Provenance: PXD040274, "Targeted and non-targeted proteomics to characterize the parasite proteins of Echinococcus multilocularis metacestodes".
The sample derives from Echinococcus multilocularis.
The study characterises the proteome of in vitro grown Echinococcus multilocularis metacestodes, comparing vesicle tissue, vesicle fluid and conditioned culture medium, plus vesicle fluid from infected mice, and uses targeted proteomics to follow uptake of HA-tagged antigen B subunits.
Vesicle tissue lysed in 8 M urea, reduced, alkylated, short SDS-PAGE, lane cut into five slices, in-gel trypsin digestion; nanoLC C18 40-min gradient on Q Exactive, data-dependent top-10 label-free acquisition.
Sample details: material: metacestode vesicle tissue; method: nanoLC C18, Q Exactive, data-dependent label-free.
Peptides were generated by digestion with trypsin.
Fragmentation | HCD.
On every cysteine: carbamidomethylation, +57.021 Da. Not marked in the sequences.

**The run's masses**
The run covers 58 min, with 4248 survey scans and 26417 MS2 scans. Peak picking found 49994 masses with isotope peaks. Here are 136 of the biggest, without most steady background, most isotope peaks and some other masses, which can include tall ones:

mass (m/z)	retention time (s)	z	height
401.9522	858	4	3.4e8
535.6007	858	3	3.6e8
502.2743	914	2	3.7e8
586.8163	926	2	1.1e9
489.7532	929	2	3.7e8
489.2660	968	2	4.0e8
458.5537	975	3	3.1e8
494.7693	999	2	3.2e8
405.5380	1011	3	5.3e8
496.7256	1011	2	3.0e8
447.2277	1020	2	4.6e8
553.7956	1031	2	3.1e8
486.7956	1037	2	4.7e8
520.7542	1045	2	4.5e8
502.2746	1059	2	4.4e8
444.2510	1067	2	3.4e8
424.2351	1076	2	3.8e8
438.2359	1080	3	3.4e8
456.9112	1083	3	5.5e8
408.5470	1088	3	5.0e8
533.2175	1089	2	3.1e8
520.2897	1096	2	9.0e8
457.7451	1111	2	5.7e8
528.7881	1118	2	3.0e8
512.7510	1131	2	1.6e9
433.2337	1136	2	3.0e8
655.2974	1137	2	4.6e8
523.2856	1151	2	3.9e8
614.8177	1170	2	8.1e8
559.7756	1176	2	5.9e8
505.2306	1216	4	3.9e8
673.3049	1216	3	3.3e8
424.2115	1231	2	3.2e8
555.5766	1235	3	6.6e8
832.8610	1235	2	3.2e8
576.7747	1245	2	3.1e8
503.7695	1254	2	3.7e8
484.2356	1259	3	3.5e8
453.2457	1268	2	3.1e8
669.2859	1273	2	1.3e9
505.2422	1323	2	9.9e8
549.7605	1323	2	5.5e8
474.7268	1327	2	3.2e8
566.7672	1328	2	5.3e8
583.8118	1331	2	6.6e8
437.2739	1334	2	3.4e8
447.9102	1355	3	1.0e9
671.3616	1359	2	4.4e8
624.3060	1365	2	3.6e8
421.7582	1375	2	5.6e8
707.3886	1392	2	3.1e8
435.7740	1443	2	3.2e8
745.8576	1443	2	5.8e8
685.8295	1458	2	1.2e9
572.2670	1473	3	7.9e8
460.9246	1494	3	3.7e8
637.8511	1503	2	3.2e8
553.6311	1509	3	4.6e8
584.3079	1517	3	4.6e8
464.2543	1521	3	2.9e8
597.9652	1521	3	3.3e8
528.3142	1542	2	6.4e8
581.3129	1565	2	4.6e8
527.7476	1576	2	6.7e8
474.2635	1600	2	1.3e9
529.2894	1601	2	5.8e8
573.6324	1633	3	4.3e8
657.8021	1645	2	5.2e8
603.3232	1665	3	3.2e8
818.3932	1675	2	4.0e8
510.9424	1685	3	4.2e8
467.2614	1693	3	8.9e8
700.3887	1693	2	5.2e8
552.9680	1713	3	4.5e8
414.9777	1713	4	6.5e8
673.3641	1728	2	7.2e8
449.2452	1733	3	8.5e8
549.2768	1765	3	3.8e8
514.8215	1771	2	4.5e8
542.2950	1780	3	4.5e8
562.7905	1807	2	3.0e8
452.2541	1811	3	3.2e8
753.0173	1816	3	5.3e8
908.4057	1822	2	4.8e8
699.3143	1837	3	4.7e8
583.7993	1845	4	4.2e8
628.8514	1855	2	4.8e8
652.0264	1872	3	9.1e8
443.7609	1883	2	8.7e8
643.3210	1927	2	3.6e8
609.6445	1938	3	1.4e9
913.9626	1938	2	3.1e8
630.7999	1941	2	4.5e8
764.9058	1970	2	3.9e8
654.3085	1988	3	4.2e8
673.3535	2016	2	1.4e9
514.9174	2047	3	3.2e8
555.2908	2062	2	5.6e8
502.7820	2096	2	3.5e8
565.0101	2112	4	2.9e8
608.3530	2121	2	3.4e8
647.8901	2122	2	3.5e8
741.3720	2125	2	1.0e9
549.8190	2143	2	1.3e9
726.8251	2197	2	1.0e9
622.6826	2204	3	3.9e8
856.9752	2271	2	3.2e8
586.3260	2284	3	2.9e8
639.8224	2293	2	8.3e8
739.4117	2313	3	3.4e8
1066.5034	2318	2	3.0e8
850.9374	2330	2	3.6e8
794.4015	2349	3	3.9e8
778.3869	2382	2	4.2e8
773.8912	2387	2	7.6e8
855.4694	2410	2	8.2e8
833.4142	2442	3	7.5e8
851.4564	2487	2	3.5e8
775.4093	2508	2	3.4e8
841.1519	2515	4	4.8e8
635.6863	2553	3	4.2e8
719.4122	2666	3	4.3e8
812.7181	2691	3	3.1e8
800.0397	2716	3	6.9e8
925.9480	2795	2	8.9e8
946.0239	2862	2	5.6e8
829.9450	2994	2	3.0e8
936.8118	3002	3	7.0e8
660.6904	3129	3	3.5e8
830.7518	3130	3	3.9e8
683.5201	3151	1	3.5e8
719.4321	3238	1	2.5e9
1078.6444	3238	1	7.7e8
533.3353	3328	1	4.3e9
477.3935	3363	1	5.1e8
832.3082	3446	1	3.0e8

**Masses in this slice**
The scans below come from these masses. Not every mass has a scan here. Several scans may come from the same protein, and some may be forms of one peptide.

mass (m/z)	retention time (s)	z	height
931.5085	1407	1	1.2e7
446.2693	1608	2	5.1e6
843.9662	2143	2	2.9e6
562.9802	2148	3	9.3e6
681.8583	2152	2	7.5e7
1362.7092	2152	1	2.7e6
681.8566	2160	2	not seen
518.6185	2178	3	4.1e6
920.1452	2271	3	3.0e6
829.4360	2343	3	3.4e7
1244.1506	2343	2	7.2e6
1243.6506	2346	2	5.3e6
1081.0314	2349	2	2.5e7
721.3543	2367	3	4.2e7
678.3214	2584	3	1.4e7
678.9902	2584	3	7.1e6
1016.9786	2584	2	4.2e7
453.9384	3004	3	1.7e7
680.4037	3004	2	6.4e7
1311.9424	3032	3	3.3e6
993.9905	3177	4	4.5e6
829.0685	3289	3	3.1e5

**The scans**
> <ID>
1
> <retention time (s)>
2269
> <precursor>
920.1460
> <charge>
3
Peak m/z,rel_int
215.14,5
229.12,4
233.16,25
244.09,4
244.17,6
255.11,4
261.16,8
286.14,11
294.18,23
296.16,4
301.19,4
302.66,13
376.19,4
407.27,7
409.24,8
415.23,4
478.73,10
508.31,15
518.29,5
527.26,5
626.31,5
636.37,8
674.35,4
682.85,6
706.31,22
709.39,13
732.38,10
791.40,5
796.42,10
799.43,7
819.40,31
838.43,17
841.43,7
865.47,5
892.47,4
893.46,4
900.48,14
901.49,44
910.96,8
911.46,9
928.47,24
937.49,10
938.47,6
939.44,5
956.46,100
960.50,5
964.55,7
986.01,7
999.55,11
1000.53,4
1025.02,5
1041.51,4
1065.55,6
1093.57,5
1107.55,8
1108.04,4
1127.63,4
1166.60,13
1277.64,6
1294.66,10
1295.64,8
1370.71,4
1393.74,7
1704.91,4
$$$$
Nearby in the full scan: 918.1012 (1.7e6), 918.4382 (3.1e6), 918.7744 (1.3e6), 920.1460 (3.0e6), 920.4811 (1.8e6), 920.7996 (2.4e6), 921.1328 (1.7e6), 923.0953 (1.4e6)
Peak identities: [(215.14, "internal TL"), (229.12, "internal VE"), (233.16, "internal LF-CO"), (244.09, "internal EGG"), (255.11, "b2-NH3"), (261.16, "internal LF"), (286.14, "internal VEG"), (294.18, "y2"), (296.16, "internal PPT"), (407.27, "y3"), (409.24, "internal PPTL"), (478.73, "b8^2+"), (508.31, "y4"), (527.26, "b9^2+"), (626.31, "b11^2+"), (636.37, "internal PPTLVQ"), (674.35, "b12-NH3^2+"), (682.85, "b12^2+"), (706.31, "b6"), (709.39, "y7"), (732.38, "b13^2+"), (791.40, "a7"), (796.42, "b14^2+"), (819.40, "b7"), (838.43, "y8"), (892.47, "y17-H2O^2+"), (901.49, "y17^2+"), (910.96, "b16^2+"), (911.46, "b16^2+ isotope"), (928.47, "a8"), (937.49, "y9"), (939.44, "b8-NH3"), (956.46, "b8"), (960.50, "b17^2+"), (1025.02, "b18^2+"), (1065.55, "y10"), (1166.60, "y11"), (1277.64, "y12-NH3"), (1294.66, "y12"), (1393.74, "y13"), (1704.91, "y16")]
Peptide candidates:
* DRGFTEIHPPTLVQTQVEGGSTLFK isolated at M+1 - 99%

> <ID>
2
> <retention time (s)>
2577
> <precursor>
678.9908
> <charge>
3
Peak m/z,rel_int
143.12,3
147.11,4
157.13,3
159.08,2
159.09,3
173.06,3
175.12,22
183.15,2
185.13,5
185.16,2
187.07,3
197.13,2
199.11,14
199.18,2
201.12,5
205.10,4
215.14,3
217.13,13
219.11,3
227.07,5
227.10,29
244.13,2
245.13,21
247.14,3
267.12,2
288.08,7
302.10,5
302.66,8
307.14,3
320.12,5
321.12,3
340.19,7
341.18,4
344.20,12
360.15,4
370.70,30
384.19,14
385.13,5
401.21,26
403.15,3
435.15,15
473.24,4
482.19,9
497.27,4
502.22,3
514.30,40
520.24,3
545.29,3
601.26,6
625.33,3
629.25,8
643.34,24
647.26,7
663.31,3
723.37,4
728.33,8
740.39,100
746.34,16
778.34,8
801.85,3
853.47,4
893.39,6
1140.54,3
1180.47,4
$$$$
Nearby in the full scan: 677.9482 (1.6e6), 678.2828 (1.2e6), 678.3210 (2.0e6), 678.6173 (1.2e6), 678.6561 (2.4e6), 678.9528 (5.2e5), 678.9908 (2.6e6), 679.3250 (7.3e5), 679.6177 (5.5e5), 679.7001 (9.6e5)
Peak identities: [(159.08, "a2"), (173.06, "internal GD"), (175.12, "y1"), (187.07, "b2"), (199.11, "internal PE-CO"), (205.10, "internal FG"), (217.13, "internal PF-CO"), (227.10, "internal PE"), (245.13, "internal PF"), (247.14, "internal FV"), (288.08, "internal GDD"), (320.12, "internal FGD"), (340.19, "internal IPE"), (344.20, "internal PFV"), (360.15, "internal DPF"), (370.70, "y6^2+"), (384.19, "y3-NH3"), (385.13, "b4-H2O"), (401.21, "y3"), (403.15, "b4"), (435.15, "internal FGDD"), (482.19, "b5-H2O"), (497.27, "y4-NH3"), (514.30, "y4"), (625.33, "y5-H2O"), (629.25, "b6-H2O"), (643.34, "y5"), (647.26, "b6"), (663.31, "internal PFVFGD"), (723.37, "y6-NH3"), (728.33, "b7-H2O"), (740.39, "y6"), (746.34, "b7"), (853.47, "y7"), (893.39, "b8"), (1140.54, "y10"), (1180.47, "b11")]
Peptide candidates:
* EGTDPFVFGDDIPELPER isolated at M+2 - 99%

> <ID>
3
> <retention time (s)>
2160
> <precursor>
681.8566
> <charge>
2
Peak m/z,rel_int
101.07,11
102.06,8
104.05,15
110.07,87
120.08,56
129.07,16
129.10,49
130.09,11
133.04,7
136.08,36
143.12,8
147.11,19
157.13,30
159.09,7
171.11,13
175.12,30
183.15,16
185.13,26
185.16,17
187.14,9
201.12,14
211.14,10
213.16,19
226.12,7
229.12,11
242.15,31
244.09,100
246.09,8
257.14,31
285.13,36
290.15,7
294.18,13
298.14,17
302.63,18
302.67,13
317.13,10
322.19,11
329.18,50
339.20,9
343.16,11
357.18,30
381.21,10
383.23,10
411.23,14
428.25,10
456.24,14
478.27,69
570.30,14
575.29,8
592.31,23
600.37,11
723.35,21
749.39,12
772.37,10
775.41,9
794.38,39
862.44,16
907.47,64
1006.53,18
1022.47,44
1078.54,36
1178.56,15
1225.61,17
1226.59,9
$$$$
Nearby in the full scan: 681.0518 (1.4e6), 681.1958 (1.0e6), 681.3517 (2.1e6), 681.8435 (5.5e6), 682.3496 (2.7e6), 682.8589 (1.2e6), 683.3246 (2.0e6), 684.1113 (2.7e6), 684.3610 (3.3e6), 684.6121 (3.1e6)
Peak identities: [(101.07, "a2"), (104.05, "M immonium"), (120.08, "F immonium"), (129.07, "b2"), (129.10, "y1-H2O"), (130.09, "y1-NH3"), (147.11, "y1"), (244.09, "b3"), (294.18, "y2"), (317.13, "internal AMN"), (329.18, "a4"), (357.18, "b4"), (381.21, "y3"), (456.24, "b5"), (478.27, "y4"), (592.31, "y5"), (723.35, "y6"), (794.38, "y7"), (907.47, "y8"), (1006.53, "y9")]
Peptide candidates:
* AGDLVLAMNPSFK - 99%

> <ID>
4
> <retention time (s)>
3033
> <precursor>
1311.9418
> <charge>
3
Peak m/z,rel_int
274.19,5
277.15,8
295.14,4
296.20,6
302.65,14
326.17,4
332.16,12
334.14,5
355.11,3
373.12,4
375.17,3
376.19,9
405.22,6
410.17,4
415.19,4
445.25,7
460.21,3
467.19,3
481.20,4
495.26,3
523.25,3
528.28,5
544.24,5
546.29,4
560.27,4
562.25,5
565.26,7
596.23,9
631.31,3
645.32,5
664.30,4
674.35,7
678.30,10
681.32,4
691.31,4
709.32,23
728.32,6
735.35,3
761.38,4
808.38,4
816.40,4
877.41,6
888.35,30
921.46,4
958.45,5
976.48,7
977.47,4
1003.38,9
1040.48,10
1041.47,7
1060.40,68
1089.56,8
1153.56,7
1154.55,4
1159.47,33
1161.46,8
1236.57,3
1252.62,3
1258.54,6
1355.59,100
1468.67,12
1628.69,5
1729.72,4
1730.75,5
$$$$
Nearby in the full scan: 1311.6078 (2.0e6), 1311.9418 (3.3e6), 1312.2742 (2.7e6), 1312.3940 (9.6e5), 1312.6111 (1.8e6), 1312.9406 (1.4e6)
Peak identities: [(274.19, "y2"), (277.15, "internal YL"), (295.14, "internal FF"), (296.20, "internal PVV"), (332.16, "internal PAY"), (334.14, "internal FGE"), (375.17, "internal TCL"), (376.19, "b3"), (405.22, "y3"), (410.17, "internal DFF"), (445.25, "internal PAYL"), (467.19, "internal DFFG"), (481.20, "internal FFGE"), (495.26, "a4"), (523.25, "b4"), (546.29, "internal PAYLT"), (565.26, "y4"), (674.35, "internal PAYLTQ"), (678.30, "y11^2+"), (681.32, "a6"), (691.31, "b6-H2O"), (709.32, "b6"), (728.32, "y5"), (877.41, "b8"), (888.35, "y6"), (1003.38, "y7"), (1040.48, "b9"), (1060.40, "y8"), (1153.56, "b10"), (1159.47, "y9"), (1258.54, "y10"), (1355.59, "y11"), (1468.67, "y12"), (1628.69, "y13")]
Peptide candidates:
* LDFFGEPAYLTQSSQLYLETCLPVVGDCYCMVR isolated at M+2 - 98%

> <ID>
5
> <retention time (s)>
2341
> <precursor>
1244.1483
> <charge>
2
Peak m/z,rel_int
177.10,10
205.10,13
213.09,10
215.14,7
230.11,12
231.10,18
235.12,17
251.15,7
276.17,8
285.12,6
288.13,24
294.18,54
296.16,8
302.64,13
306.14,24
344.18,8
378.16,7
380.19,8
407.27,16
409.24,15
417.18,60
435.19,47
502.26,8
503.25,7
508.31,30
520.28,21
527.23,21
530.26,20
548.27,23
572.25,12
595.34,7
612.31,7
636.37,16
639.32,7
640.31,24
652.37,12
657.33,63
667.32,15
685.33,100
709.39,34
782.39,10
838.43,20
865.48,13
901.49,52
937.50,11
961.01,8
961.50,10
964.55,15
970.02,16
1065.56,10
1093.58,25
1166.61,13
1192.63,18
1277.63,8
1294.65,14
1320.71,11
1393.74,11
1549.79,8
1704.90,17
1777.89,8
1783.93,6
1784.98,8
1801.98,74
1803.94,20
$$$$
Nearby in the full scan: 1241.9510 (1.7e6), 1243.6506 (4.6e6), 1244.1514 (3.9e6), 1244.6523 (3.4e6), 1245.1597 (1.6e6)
Peak identities: [(177.10, "a2"), (205.10, "b2"), (213.09, "internal TE-H2O"), (215.14, "internal TL"), (230.11, "internal QT"), (231.10, "internal TE"), (235.12, "internal HP"), (251.15, "internal IH"), (276.17, "y2-H2O"), (288.13, "b3-H2O"), (294.18, "y2"), (296.16, "internal PPT"), (306.14, "b3"), (344.18, "internal TEI"), (378.16, "internal FTE"), (380.19, "internal EIH"), (407.27, "y3"), (409.24, "internal PPTL"), (417.18, "b4-H2O"), (435.19, "b4"), (508.31, "y4"), (520.28, "a5"), (530.26, "b5-H2O"), (548.27, "b5"), (595.34, "y5"), (636.37, "internal PPTLVQ"), (639.32, "y12-NH3^2+"), (652.37, "y6"), (657.33, "a6"), (667.32, "b6-H2O"), (685.33, "b6"), (709.39, "y7"), (782.39, "b7"), (838.43, "y8"), (901.49, "y17^2+"), (937.50, "y9"), (961.01, "y18-H2O^2+"), (961.50, "y18-NH3^2+"), (970.02, "y18^2+"), (1065.56, "y10"), (1093.58, "b10"), (1166.61, "y11"), (1192.63, "b11"), (1277.63, "y12-NH3"), (1294.65, "y12"), (1320.71, "b12"), (1393.74, "y13"), (1549.79, "b14"), (1704.90, "y16"), (1777.89, "b16"), (1783.93, "y17-H2O"), (1784.98, "y17-NH3"), (1801.98, "y17")]
Peptide candidates:
* GFTEIHPPTLVQTQVEGGSTLFK isolated at M+1 - 99%

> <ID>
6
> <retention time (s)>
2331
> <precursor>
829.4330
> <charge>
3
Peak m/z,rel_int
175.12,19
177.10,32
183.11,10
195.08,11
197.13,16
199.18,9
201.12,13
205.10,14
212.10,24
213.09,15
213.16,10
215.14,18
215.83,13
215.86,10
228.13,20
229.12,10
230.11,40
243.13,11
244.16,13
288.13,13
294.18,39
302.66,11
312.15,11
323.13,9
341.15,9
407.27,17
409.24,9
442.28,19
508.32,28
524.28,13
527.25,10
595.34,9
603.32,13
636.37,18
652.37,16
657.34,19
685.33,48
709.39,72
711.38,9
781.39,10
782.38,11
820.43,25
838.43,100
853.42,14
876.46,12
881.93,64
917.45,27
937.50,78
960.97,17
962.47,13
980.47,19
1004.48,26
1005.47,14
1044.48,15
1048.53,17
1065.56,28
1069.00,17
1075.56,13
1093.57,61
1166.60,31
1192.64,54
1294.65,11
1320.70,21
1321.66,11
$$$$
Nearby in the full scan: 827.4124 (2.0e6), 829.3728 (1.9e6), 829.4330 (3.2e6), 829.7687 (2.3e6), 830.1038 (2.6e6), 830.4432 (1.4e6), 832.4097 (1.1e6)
Peak identities: [(177.10, "a2"), (197.13, "internal TL-H2O"), (201.12, "internal VE-CO"), (205.10, "b2"), (212.10, "internal QT-H2O"), (213.16, "internal LV"), (215.14, "internal TL"), (228.13, "internal VQ"), (229.12, "internal VE"), (230.11, "internal QT"), (243.13, "internal EI"), (288.13, "b3-H2O"), (294.18, "y2"), (407.27, "y3"), (409.24, "internal PPTL"), (508.32, "y4"), (524.28, "y10-H2O^2+"), (595.34, "y5"), (636.37, "internal PPTLVQ"), (652.37, "y6"), (657.34, "a6"), (685.33, "b6"), (709.39, "y7"), (711.38, "b13^2+"), (782.38, "b7"), (820.43, "y8-H2O"), (838.43, "y8"), (937.50, "y9"), (962.47, "b9-H2O"), (980.47, "b9"), (1048.53, "y10-NH3"), (1065.56, "y10"), (1075.56, "b10-H2O"), (1093.57, "b10"), (1166.60, "y11"), (1192.64, "b11"), (1294.65, "y12"), (1320.70, "b12")]
Peptide candidates:
* GFTEIHPPTLVQTQVEGGSTLFK - 99%

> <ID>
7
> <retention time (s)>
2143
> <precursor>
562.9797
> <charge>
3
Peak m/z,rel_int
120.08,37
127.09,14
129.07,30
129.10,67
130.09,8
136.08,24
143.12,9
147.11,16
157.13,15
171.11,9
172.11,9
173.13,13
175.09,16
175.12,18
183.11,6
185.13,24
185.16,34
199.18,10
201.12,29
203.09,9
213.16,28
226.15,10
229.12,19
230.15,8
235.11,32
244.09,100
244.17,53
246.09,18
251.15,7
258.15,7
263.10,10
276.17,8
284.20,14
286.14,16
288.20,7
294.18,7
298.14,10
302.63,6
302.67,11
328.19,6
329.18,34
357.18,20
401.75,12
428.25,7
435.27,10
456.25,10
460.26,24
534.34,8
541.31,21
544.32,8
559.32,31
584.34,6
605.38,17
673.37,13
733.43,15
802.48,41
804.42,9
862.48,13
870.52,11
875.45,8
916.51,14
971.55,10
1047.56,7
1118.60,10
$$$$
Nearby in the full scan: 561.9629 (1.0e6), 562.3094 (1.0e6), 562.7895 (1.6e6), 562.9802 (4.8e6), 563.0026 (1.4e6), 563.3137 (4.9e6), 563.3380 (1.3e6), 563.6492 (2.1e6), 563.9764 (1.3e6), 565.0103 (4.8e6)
Compared with scan 3, this peptide measures about 324.22 Da heavier. Shared peaks include scan 3's b2, b3, b4, b5 and y1. Moved by the same mass: scan 3's y4 to 802.48 (y7 here), y5 to 916.51 (y8 here), y6 to 1047.56 (y9 here), y7 to 1118.60 (y10 here).
Peak identities: [(120.08, "F immonium"), (129.07, "b2"), (129.10, "y1-H2O"), (130.09, "y1-NH3"), (147.11, "y1"), (226.15, "y2-H2O"), (244.09, "b3"), (244.17, "y2"), (284.20, "internal VLA"), (286.14, "internal GDL"), (328.19, "internal DLV"), (329.18, "a4"), (357.18, "b4"), (401.75, "y7^2+"), (428.25, "a5"), (456.25, "b5"), (460.26, "internal PSFK"), (559.32, "internal PSFKV"), (802.48, "y7"), (916.51, "y8"), (1047.56, "y9"), (1118.60, "y10")]
Peptide candidates:
* AGDLVLAMNPSFKVPK - 99%

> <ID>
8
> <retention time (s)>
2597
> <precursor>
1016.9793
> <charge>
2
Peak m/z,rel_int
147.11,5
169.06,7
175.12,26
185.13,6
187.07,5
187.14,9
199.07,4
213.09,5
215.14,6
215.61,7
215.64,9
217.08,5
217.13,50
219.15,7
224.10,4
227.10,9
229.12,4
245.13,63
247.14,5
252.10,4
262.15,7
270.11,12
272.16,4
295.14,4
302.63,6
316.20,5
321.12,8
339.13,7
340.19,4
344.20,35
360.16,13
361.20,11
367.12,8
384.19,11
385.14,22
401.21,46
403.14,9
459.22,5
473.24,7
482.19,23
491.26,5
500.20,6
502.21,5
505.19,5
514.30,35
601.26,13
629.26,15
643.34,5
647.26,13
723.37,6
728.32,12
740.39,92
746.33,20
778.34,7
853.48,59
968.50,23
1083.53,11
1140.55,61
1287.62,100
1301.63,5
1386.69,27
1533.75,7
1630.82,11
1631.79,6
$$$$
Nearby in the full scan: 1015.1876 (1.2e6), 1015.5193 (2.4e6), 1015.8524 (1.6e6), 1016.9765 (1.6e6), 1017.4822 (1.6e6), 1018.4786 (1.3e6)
Peak identities: [(169.06, "b2-H2O"), (175.12, "y1"), (187.07, "b2"), (199.07, "internal TD-H2O"), (213.09, "internal DP"), (217.08, "internal TD"), (217.13, "internal PF-CO"), (219.15, "internal FV-CO"), (227.10, "internal PE"), (229.12, "internal DI"), (245.13, "internal PF"), (247.14, "internal FV"), (270.11, "b3-H2O"), (340.19, "internal IPE"), (344.20, "internal PFV"), (360.16, "internal DPF"), (384.19, "y3-NH3"), (385.14, "b4-H2O"), (401.21, "y3"), (403.14, "b4"), (459.22, "internal DPFV"), (482.19, "b5-H2O"), (500.20, "b5"), (514.30, "y4"), (629.26, "b6-H2O"), (643.34, "y5"), (647.26, "b6"), (723.37, "y6-NH3"), (728.32, "b7-H2O"), (740.39, "y6"), (746.33, "b7"), (853.48, "y7"), (968.50, "y8"), (1083.53, "y9"), (1140.55, "y10"), (1287.62, "y11"), (1386.69, "y12"), (1533.75, "y13"), (1630.82, "y14")]
Peptide candidates:
* EGTDPFVFGDDIPELPER - 99%

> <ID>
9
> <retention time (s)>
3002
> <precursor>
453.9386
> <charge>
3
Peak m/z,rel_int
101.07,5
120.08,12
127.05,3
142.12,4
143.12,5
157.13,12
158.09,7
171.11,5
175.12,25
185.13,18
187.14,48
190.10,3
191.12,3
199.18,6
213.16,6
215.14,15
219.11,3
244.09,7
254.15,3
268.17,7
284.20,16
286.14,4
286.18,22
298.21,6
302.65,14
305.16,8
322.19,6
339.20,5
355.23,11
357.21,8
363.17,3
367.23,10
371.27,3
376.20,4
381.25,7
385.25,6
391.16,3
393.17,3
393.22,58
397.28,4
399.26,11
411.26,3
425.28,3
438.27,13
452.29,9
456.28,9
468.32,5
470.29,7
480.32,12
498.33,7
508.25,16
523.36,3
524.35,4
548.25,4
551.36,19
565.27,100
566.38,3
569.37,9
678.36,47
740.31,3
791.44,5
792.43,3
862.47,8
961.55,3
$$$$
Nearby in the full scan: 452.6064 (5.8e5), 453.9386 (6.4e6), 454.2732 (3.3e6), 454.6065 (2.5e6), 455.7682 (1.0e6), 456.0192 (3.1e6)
Peak identities: [(120.08, "F immonium"), (143.12, "internal VA-CO"), (157.13, "internal IA-CO"), (158.09, "y1-NH3"), (171.11, "internal VA"), (175.12, "y1"), (185.13, "internal IA"), (187.14, "a2"), (191.12, "internal AF-CO"), (213.16, "internal LV"), (215.14, "b2"), (219.11, "internal AF"), (244.09, "internal GDA"), (268.17, "b3-H2O"), (284.20, "internal ALV"), (286.14, "internal IGD"), (286.18, "b3"), (298.21, "internal IAL"), (305.16, "y2-NH3"), (322.19, "y2"), (355.23, "internal ALVA"), (371.27, "a4"), (376.20, "y3-NH3"), (381.25, "b4-H2O"), (391.16, "internal GDAF"), (393.22, "y3"), (397.28, "internal IALV"), (399.26, "b4"), (480.32, "b5-H2O"), (498.33, "b5"), (508.25, "y4"), (548.25, "y5-NH3"), (551.36, "b6-H2O"), (565.27, "y5"), (569.37, "b6"), (678.36, "y6"), (791.44, "y7"), (862.47, "y8"), (961.55, "y9")]
Peptide candidates:
* TIALVAIIGDAFR - 99%

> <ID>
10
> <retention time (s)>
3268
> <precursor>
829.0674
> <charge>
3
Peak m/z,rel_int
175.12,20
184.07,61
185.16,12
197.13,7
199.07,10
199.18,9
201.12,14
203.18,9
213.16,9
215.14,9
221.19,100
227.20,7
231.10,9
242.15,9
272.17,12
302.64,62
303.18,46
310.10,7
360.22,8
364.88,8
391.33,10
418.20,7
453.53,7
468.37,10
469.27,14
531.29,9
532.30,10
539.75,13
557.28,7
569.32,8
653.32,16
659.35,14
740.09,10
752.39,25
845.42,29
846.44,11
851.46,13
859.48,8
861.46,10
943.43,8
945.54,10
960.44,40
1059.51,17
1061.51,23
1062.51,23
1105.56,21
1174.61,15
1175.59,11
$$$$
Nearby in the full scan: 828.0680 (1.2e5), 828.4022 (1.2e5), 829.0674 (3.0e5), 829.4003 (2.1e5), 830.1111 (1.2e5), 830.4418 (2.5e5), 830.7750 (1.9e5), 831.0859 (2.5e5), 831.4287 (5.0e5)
Peak identities: [(175.12, "y1"), (303.18, "y2"), (418.20, "y3"), (531.29, "y4"), (653.32, "b8"), (659.35, "y5"), (752.39, "b9"), (845.42, "y6"), (851.46, "b10"), (943.43, "y7-NH3"), (960.44, "y7"), (1059.51, "y8")]
Peptide candidates:
* APAGGVEAVVTEESEVDWQLDQR - 99%

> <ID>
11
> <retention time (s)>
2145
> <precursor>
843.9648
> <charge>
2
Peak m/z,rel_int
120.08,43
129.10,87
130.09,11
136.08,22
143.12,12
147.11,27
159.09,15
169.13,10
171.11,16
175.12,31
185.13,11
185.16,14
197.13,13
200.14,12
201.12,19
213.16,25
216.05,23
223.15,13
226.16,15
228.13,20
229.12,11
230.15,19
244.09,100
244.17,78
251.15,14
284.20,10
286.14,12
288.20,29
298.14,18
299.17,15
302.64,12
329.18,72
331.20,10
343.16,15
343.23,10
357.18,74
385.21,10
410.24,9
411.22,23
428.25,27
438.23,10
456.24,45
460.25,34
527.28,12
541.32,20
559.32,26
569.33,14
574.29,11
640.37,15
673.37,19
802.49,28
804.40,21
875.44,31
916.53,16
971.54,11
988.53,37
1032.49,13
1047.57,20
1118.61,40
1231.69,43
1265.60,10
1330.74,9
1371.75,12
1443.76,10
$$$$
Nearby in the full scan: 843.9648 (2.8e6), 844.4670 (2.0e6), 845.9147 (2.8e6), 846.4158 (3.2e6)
The same neutral mass as scan 7, in a different charge state and at about the same time. The peaks in common include that scan's b3, b4, b5, y1, y2, y7, y9 and y10.
Peak identities: [(120.08, "F immonium"), (129.10, "y1-H2O"), (130.09, "y1-NH3"), (147.11, "y1"), (226.16, "y2-H2O"), (244.09, "b3"), (244.17, "y2"), (284.20, "internal VLA"), (286.14, "internal GDL"), (329.18, "a4"), (343.23, "y3"), (357.18, "b4"), (385.21, "internal GDLV"), (438.23, "b5-H2O"), (456.24, "b5"), (460.25, "internal PSFK"), (559.32, "internal PSFKV"), (569.33, "b6"), (640.37, "b7"), (802.49, "y7"), (916.53, "y8"), (1047.57, "y9"), (1118.61, "y10"), (1231.69, "y11"), (1330.74, "y12"), (1443.76, "b14")]
Peptide candidates:
* AGDLVLAMNPSFKVPK - 99%

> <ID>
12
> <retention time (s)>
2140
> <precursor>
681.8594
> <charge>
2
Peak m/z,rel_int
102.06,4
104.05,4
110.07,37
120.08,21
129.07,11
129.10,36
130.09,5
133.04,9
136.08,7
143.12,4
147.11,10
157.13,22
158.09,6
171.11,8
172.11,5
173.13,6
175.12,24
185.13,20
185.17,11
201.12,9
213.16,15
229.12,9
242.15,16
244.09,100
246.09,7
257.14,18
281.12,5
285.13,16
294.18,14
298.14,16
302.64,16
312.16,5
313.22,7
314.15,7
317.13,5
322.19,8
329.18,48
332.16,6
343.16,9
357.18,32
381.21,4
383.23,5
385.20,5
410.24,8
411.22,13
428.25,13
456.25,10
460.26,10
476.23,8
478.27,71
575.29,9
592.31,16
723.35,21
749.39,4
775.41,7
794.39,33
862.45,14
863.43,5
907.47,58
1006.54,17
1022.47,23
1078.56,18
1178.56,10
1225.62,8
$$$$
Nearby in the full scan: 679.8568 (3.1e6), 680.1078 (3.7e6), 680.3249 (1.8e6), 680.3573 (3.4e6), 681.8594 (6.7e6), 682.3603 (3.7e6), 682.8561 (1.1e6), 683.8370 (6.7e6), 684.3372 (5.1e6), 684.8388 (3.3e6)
Same precursor as scan 3 and at about the same time. The peaks in common include that scan's y2, y3, y4, y5, y6, y7, y8 and y9.
Peak identities: [(104.05, "M immonium"), (120.08, "F immonium"), (129.07, "b2"), (129.10, "y1-H2O"), (130.09, "y1-NH3"), (147.11, "y1"), (185.17, "internal LV-CO"), (201.12, "internal DL-CO"), (213.16, "internal LV"), (229.12, "internal DL"), (244.09, "b3"), (246.09, "internal MN"), (294.18, "y2"), (314.15, "internal PSF-H2O"), (317.13, "internal AMN"), (329.18, "a4"), (332.16, "internal PSF"), (357.18, "b4"), (381.21, "y3"), (428.25, "a5"), (456.25, "b5"), (460.26, "y4-H2O"), (478.27, "y4"), (575.29, "y5-NH3"), (592.31, "y5"), (723.35, "y6"), (794.39, "y7"), (907.47, "y8"), (1006.54, "y9")]
Peptide candidates:
* AGDLVLAMNPSFK - 99%
Probably mixed in: ALGVCSSLVWDR/2 at m/z 681.84, with y1 175.12, b2 185.13, b3 242.15, y3 476.23, y6 775.41, y7 862.45, y8 1022.47, y10 1178.56

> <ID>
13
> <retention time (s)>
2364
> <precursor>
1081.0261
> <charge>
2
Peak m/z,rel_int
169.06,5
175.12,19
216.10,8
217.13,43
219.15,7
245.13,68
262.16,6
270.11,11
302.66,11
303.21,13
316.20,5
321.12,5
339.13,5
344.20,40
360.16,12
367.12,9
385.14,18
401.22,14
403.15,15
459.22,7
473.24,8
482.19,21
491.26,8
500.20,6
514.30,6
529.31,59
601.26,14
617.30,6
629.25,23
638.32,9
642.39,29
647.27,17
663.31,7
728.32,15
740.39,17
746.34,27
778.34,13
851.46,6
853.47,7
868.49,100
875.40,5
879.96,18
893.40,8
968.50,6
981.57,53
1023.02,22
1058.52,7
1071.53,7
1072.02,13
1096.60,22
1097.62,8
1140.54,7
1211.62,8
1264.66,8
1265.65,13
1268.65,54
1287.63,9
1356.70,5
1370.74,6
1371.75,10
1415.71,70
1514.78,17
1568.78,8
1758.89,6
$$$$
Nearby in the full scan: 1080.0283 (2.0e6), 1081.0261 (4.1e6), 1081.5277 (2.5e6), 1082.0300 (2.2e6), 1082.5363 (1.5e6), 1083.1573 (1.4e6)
Against scan 8, this peptide measures about 128.09 Da heavier. Recurring here: scan 8's b4, b5, b6 and b7. Moved by the same mass: that scan's y1 to 303.21 (y2 here), y3 to 529.31 (y4 here), y4 to 642.39 (y5 here), y6 to 868.49 (y7 here), y7 to 981.57 (y8 here).
Peak identities: [(169.06, "b2-H2O"), (217.13, "internal PF-CO"), (245.13, "internal PF"), (270.11, "b3-H2O"), (303.21, "y2"), (344.20, "internal PFV"), (360.16, "internal DPF"), (385.14, "b4-H2O"), (403.15, "b4"), (459.22, "internal DPFV"), (482.19, "b5-H2O"), (491.26, "internal PFVF"), (500.20, "b5"), (529.31, "y4"), (629.25, "b6-H2O"), (642.39, "y5"), (647.27, "b6"), (663.31, "internal PFVFGD"), (728.32, "b7-H2O"), (746.34, "b7"), (851.46, "y7-NH3"), (868.49, "y7"), (875.40, "b8-H2O"), (879.96, "y15^2+"), (893.40, "b8"), (981.57, "y8"), (1072.02, "p-H2O^2+"), (1096.60, "y9"), (1211.62, "y10"), (1268.65, "y11"), (1415.71, "y12"), (1514.78, "y13")]
Peptide candidates:
* EGTDPFVFGDDIPELPERK - 99%

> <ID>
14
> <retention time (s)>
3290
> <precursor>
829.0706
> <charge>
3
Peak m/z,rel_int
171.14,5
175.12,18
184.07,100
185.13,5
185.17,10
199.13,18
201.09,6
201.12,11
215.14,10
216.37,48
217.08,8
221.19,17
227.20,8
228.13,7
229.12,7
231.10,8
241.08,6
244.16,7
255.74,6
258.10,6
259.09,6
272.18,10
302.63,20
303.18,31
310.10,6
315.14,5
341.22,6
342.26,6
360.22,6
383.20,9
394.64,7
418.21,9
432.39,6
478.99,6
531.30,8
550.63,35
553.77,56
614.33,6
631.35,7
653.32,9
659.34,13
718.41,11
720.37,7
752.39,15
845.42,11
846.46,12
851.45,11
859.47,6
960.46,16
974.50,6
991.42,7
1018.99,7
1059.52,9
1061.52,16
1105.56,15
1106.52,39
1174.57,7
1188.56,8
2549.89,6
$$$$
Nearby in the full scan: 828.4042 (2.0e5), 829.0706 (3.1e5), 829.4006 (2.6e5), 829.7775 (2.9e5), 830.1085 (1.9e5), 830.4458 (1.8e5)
Same precursor as scan 10 and at about the same time. Shared peaks include that scan's y1, y2, y3, y4, y5, y6, y7 and y8.
Peak identities: [(175.12, "y1"), (303.18, "y2"), (418.21, "y3"), (531.30, "y4"), (653.32, "b8"), (659.34, "y5"), (752.39, "b9"), (845.42, "y6"), (851.45, "b10"), (960.46, "y7"), (1059.52, "y8"), (1188.56, "y9")]
Peptide candidates:
* APAGGVEAVVTEESEVDWQLDQR - 99%

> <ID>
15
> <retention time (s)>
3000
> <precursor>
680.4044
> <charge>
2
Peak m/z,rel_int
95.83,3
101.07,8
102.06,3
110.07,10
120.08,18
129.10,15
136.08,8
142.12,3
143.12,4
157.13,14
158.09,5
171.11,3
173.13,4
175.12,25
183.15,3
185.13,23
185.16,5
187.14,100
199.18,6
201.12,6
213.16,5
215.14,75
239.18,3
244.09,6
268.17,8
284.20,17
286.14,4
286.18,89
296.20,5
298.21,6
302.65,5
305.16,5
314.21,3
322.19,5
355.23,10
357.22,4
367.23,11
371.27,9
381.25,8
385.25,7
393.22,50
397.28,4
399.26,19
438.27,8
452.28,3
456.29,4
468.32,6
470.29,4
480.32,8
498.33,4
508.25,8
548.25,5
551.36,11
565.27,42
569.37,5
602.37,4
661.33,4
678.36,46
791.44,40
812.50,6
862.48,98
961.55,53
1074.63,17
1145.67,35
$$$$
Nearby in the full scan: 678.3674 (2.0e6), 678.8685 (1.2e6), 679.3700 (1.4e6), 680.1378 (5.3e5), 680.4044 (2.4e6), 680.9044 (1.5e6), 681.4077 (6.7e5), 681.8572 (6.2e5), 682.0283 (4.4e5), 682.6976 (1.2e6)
The same neutral mass as scan 9, at another charge and at about the same time. The peaks in common include scan 9's y2, y3, y4, y5, y6, y7, y8 and y9.
Peak identities: [(120.08, "F immonium"), (143.12, "internal VA-CO"), (157.13, "internal IA-CO"), (158.09, "y1-NH3"), (171.11, "internal VA"), (175.12, "y1"), (185.13, "internal IA"), (185.16, "internal LV-CO"), (187.14, "a2"), (213.16, "internal LV"), (215.14, "b2"), (244.09, "internal GDA"), (268.17, "b3-H2O"), (284.20, "internal ALV"), (286.18, "b3"), (298.21, "internal IAL"), (305.16, "y2-NH3"), (322.19, "y2"), (355.23, "internal ALVA"), (371.27, "a4"), (381.25, "b4-H2O"), (393.22, "y3"), (399.26, "b4"), (480.32, "b5-H2O"), (498.33, "b5"), (508.25, "y4"), (548.25, "y5-NH3"), (551.36, "b6-H2O"), (565.27, "y5"), (569.37, "b6"), (661.33, "y6-NH3"), (678.36, "y6"), (791.44, "y7"), (862.48, "y8"), (961.55, "y9"), (1074.63, "y10"), (1145.67, "y11")]
Peptide candidates:
* TIALVAIIGDAFR - 99%

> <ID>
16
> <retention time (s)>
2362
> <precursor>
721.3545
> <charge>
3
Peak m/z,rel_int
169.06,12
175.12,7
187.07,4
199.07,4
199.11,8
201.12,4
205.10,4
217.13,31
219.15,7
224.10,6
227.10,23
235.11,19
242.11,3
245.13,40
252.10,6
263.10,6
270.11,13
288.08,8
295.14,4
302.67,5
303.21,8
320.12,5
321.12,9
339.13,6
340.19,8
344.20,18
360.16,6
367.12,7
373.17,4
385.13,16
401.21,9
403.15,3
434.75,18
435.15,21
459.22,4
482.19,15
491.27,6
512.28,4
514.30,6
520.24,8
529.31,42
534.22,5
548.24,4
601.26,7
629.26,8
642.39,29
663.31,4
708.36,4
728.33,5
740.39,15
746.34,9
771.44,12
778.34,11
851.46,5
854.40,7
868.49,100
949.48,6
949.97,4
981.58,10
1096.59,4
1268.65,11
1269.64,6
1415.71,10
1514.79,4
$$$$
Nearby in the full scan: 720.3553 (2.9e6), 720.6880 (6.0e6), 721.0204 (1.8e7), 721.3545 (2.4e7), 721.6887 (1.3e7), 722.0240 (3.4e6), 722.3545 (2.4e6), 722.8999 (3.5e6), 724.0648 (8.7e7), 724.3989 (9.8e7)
Peak identities: [(169.06, "b2-H2O"), (187.07, "b2"), (199.11, "internal PE-CO"), (205.10, "internal FG"), (217.13, "internal PF-CO"), (227.10, "internal PE"), (245.13, "internal PF"), (270.11, "b3-H2O"), (288.08, "internal GDD"), (303.21, "y2"), (320.12, "internal FGD"), (340.19, "internal IPE"), (344.20, "internal PFV"), (360.16, "internal DPF"), (385.13, "b4-H2O"), (403.15, "b4"), (434.75, "y7^2+"), (435.15, "internal FGDD"), (459.22, "internal DPFV"), (482.19, "b5-H2O"), (491.27, "internal PFVF"), (512.28, "y4-NH3"), (529.31, "y4"), (629.26, "b6-H2O"), (642.39, "y5"), (663.31, "internal PFVFGD"), (708.36, "y12^2+"), (728.33, "b7-H2O"), (746.34, "b7"), (771.44, "y6"), (851.46, "y7-NH3"), (868.49, "y7"), (981.58, "y8"), (1096.59, "y9"), (1268.65, "y11"), (1415.71, "y12"), (1514.79, "y13")]
Peptide candidates:
* EGTDPFVFGDDIPELPERK isolated at M+1 - 99%

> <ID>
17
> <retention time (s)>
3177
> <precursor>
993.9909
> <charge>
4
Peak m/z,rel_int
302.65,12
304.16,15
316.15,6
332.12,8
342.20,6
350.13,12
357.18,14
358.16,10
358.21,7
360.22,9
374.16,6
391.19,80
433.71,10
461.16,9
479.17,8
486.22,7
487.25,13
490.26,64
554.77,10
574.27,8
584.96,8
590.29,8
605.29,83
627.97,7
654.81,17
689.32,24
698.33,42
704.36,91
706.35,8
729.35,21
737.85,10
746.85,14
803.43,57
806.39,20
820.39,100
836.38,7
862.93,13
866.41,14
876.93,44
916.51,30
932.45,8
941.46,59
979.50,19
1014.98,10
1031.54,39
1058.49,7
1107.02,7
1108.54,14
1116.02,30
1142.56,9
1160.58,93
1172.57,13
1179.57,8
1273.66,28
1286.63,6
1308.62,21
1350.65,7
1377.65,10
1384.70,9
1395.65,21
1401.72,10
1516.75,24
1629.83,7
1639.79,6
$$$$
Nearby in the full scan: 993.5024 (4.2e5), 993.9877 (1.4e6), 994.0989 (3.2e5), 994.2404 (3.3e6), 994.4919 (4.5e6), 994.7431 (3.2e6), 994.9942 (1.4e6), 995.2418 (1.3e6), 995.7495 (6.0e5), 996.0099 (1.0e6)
Peak identities: [(304.16, "y2"), (316.15, "internal SDL"), (332.12, "internal FSD-H2O"), (342.20, "internal DLL"), (350.13, "internal FSD"), (357.18, "internal LDQ"), (358.16, "internal IED"), (358.21, "internal PFI"), (374.16, "y3-NH3"), (391.19, "y3"), (433.71, "b7^2+"), (479.17, "internal EFSD"), (486.22, "internal DQIE"), (487.25, "internal PFIE"), (490.26, "y4"), (554.77, "b9^2+"), (584.96, "b15^3+"), (590.29, "b10^2+"), (605.29, "y5"), (627.97, "b16^3+"), (654.81, "b11^2+"), (689.32, "b12-H2O^2+"), (698.33, "b12^2+"), (704.36, "y6"), (729.35, "b6"), (737.85, "b13-H2O^2+"), (746.85, "b13^2+"), (803.43, "y7"), (820.39, "b14^2+"), (866.41, "b7"), (876.93, "b15^2+"), (916.51, "y8"), (932.45, "b16-H2O^2+"), (941.46, "b16^2+"), (979.50, "b8"), (1014.98, "b17^2+"), (1031.54, "y9"), (1107.02, "b19-H2O^2+"), (1108.54, "b9"), (1116.02, "b19^2+"), (1142.56, "y10-H2O"), (1160.58, "y10"), (1172.57, "b20^2+"), (1179.57, "b10"), (1273.66, "y11"), (1308.62, "b11"), (1350.65, "b23^2+"), (1377.65, "b12-H2O"), (1384.70, "y12-NH3"), (1395.65, "b12"), (1401.72, "y12"), (1516.75, "y13"), (1629.83, "y14"), (1639.79, "b14")]
Peptide candidates:
* HLSEYVHIEAESPFIEFSDLLDQIEDLVVDVSER - 99%

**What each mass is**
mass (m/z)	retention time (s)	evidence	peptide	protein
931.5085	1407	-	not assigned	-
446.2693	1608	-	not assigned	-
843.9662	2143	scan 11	AGDLVLAMNPSFKVPK	Asparagine--tRNA ligase, cytoplasmic (A0A068Y2U0)
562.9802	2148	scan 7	AGDLVLAMNPSFKVPK	Asparagine--tRNA ligase, cytoplasmic (A0A068Y2U0)
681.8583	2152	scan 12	AGDLVLAMNPSFK	Asparagine--tRNA ligase, cytoplasmic (A0A068Y2U0)
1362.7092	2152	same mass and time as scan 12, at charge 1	AGDLVLAMNPSFK	Asparagine--tRNA ligase, cytoplasmic (A0A068Y2U0)
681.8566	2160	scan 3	AGDLVLAMNPSFK	Asparagine--tRNA ligase, cytoplasmic (A0A068Y2U0)
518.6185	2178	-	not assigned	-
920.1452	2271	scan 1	DRGFTEIHPPTLVQTQVEGGSTLFK isolated at M+1	Asparagine--tRNA ligase, cytoplasmic (A0A068Y2U0)
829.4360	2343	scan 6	GFTEIHPPTLVQTQVEGGSTLFK	Asparagine--tRNA ligase, cytoplasmic (A0A068Y2U0)
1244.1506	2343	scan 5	GFTEIHPPTLVQTQVEGGSTLFK isolated at M+1	Asparagine--tRNA ligase, cytoplasmic (A0A068Y2U0)
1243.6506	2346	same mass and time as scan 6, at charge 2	GFTEIHPPTLVQTQVEGGSTLFK	Asparagine--tRNA ligase, cytoplasmic (A0A068Y2U0)
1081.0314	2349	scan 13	EGTDPFVFGDDIPELPERK	Asparagine--tRNA ligase, cytoplasmic (A0A068Y2U0)
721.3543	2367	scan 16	EGTDPFVFGDDIPELPERK isolated at M+1	Asparagine--tRNA ligase, cytoplasmic (A0A068Y2U0)
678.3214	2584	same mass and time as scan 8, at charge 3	EGTDPFVFGDDIPELPER	Asparagine--tRNA ligase, cytoplasmic (A0A068Y2U0)
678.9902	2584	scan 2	EGTDPFVFGDDIPELPER isolated at M+2	Asparagine--tRNA ligase, cytoplasmic (A0A068Y2U0)
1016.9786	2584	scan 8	EGTDPFVFGDDIPELPER	Asparagine--tRNA ligase, cytoplasmic (A0A068Y2U0)
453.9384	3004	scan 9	TIALVAIIGDAFR	Asparagine--tRNA ligase, cytoplasmic (A0A068Y2U0)
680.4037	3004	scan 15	TIALVAIIGDAFR	Asparagine--tRNA ligase, cytoplasmic (A0A068Y2U0)
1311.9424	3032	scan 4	LDFFGEPAYLTQSSQLYLETCLPVVGDCYCMVR isolated at M+2	Asparagine--tRNA ligase, cytoplasmic (A0A068Y2U0)
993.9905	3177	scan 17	HLSEYVHIEAESPFIEFSDLLDQIEDLVVDVSER	Asparagine--tRNA ligase, cytoplasmic (A0A068Y2U0)
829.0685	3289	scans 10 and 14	APAGGVEAVVTEESEVDWQLDQR	Asparagine--tRNA ligase, cytoplasmic (A0A068Y2U0)

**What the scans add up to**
- Scans 1, 2, 3, 4, 5, 6, 7, 8, 9, 10, 11, 12, 13, 14, 15, 16 and 17: 10 peptides of Asparagine--tRNA ligase, cytoplasmic (EmuJ_000348300, A0A068Y2U0). These scans cover residues 223-245, 257-269, 274-331, 343-376, 381-396 and 419-437 of its 559 residues.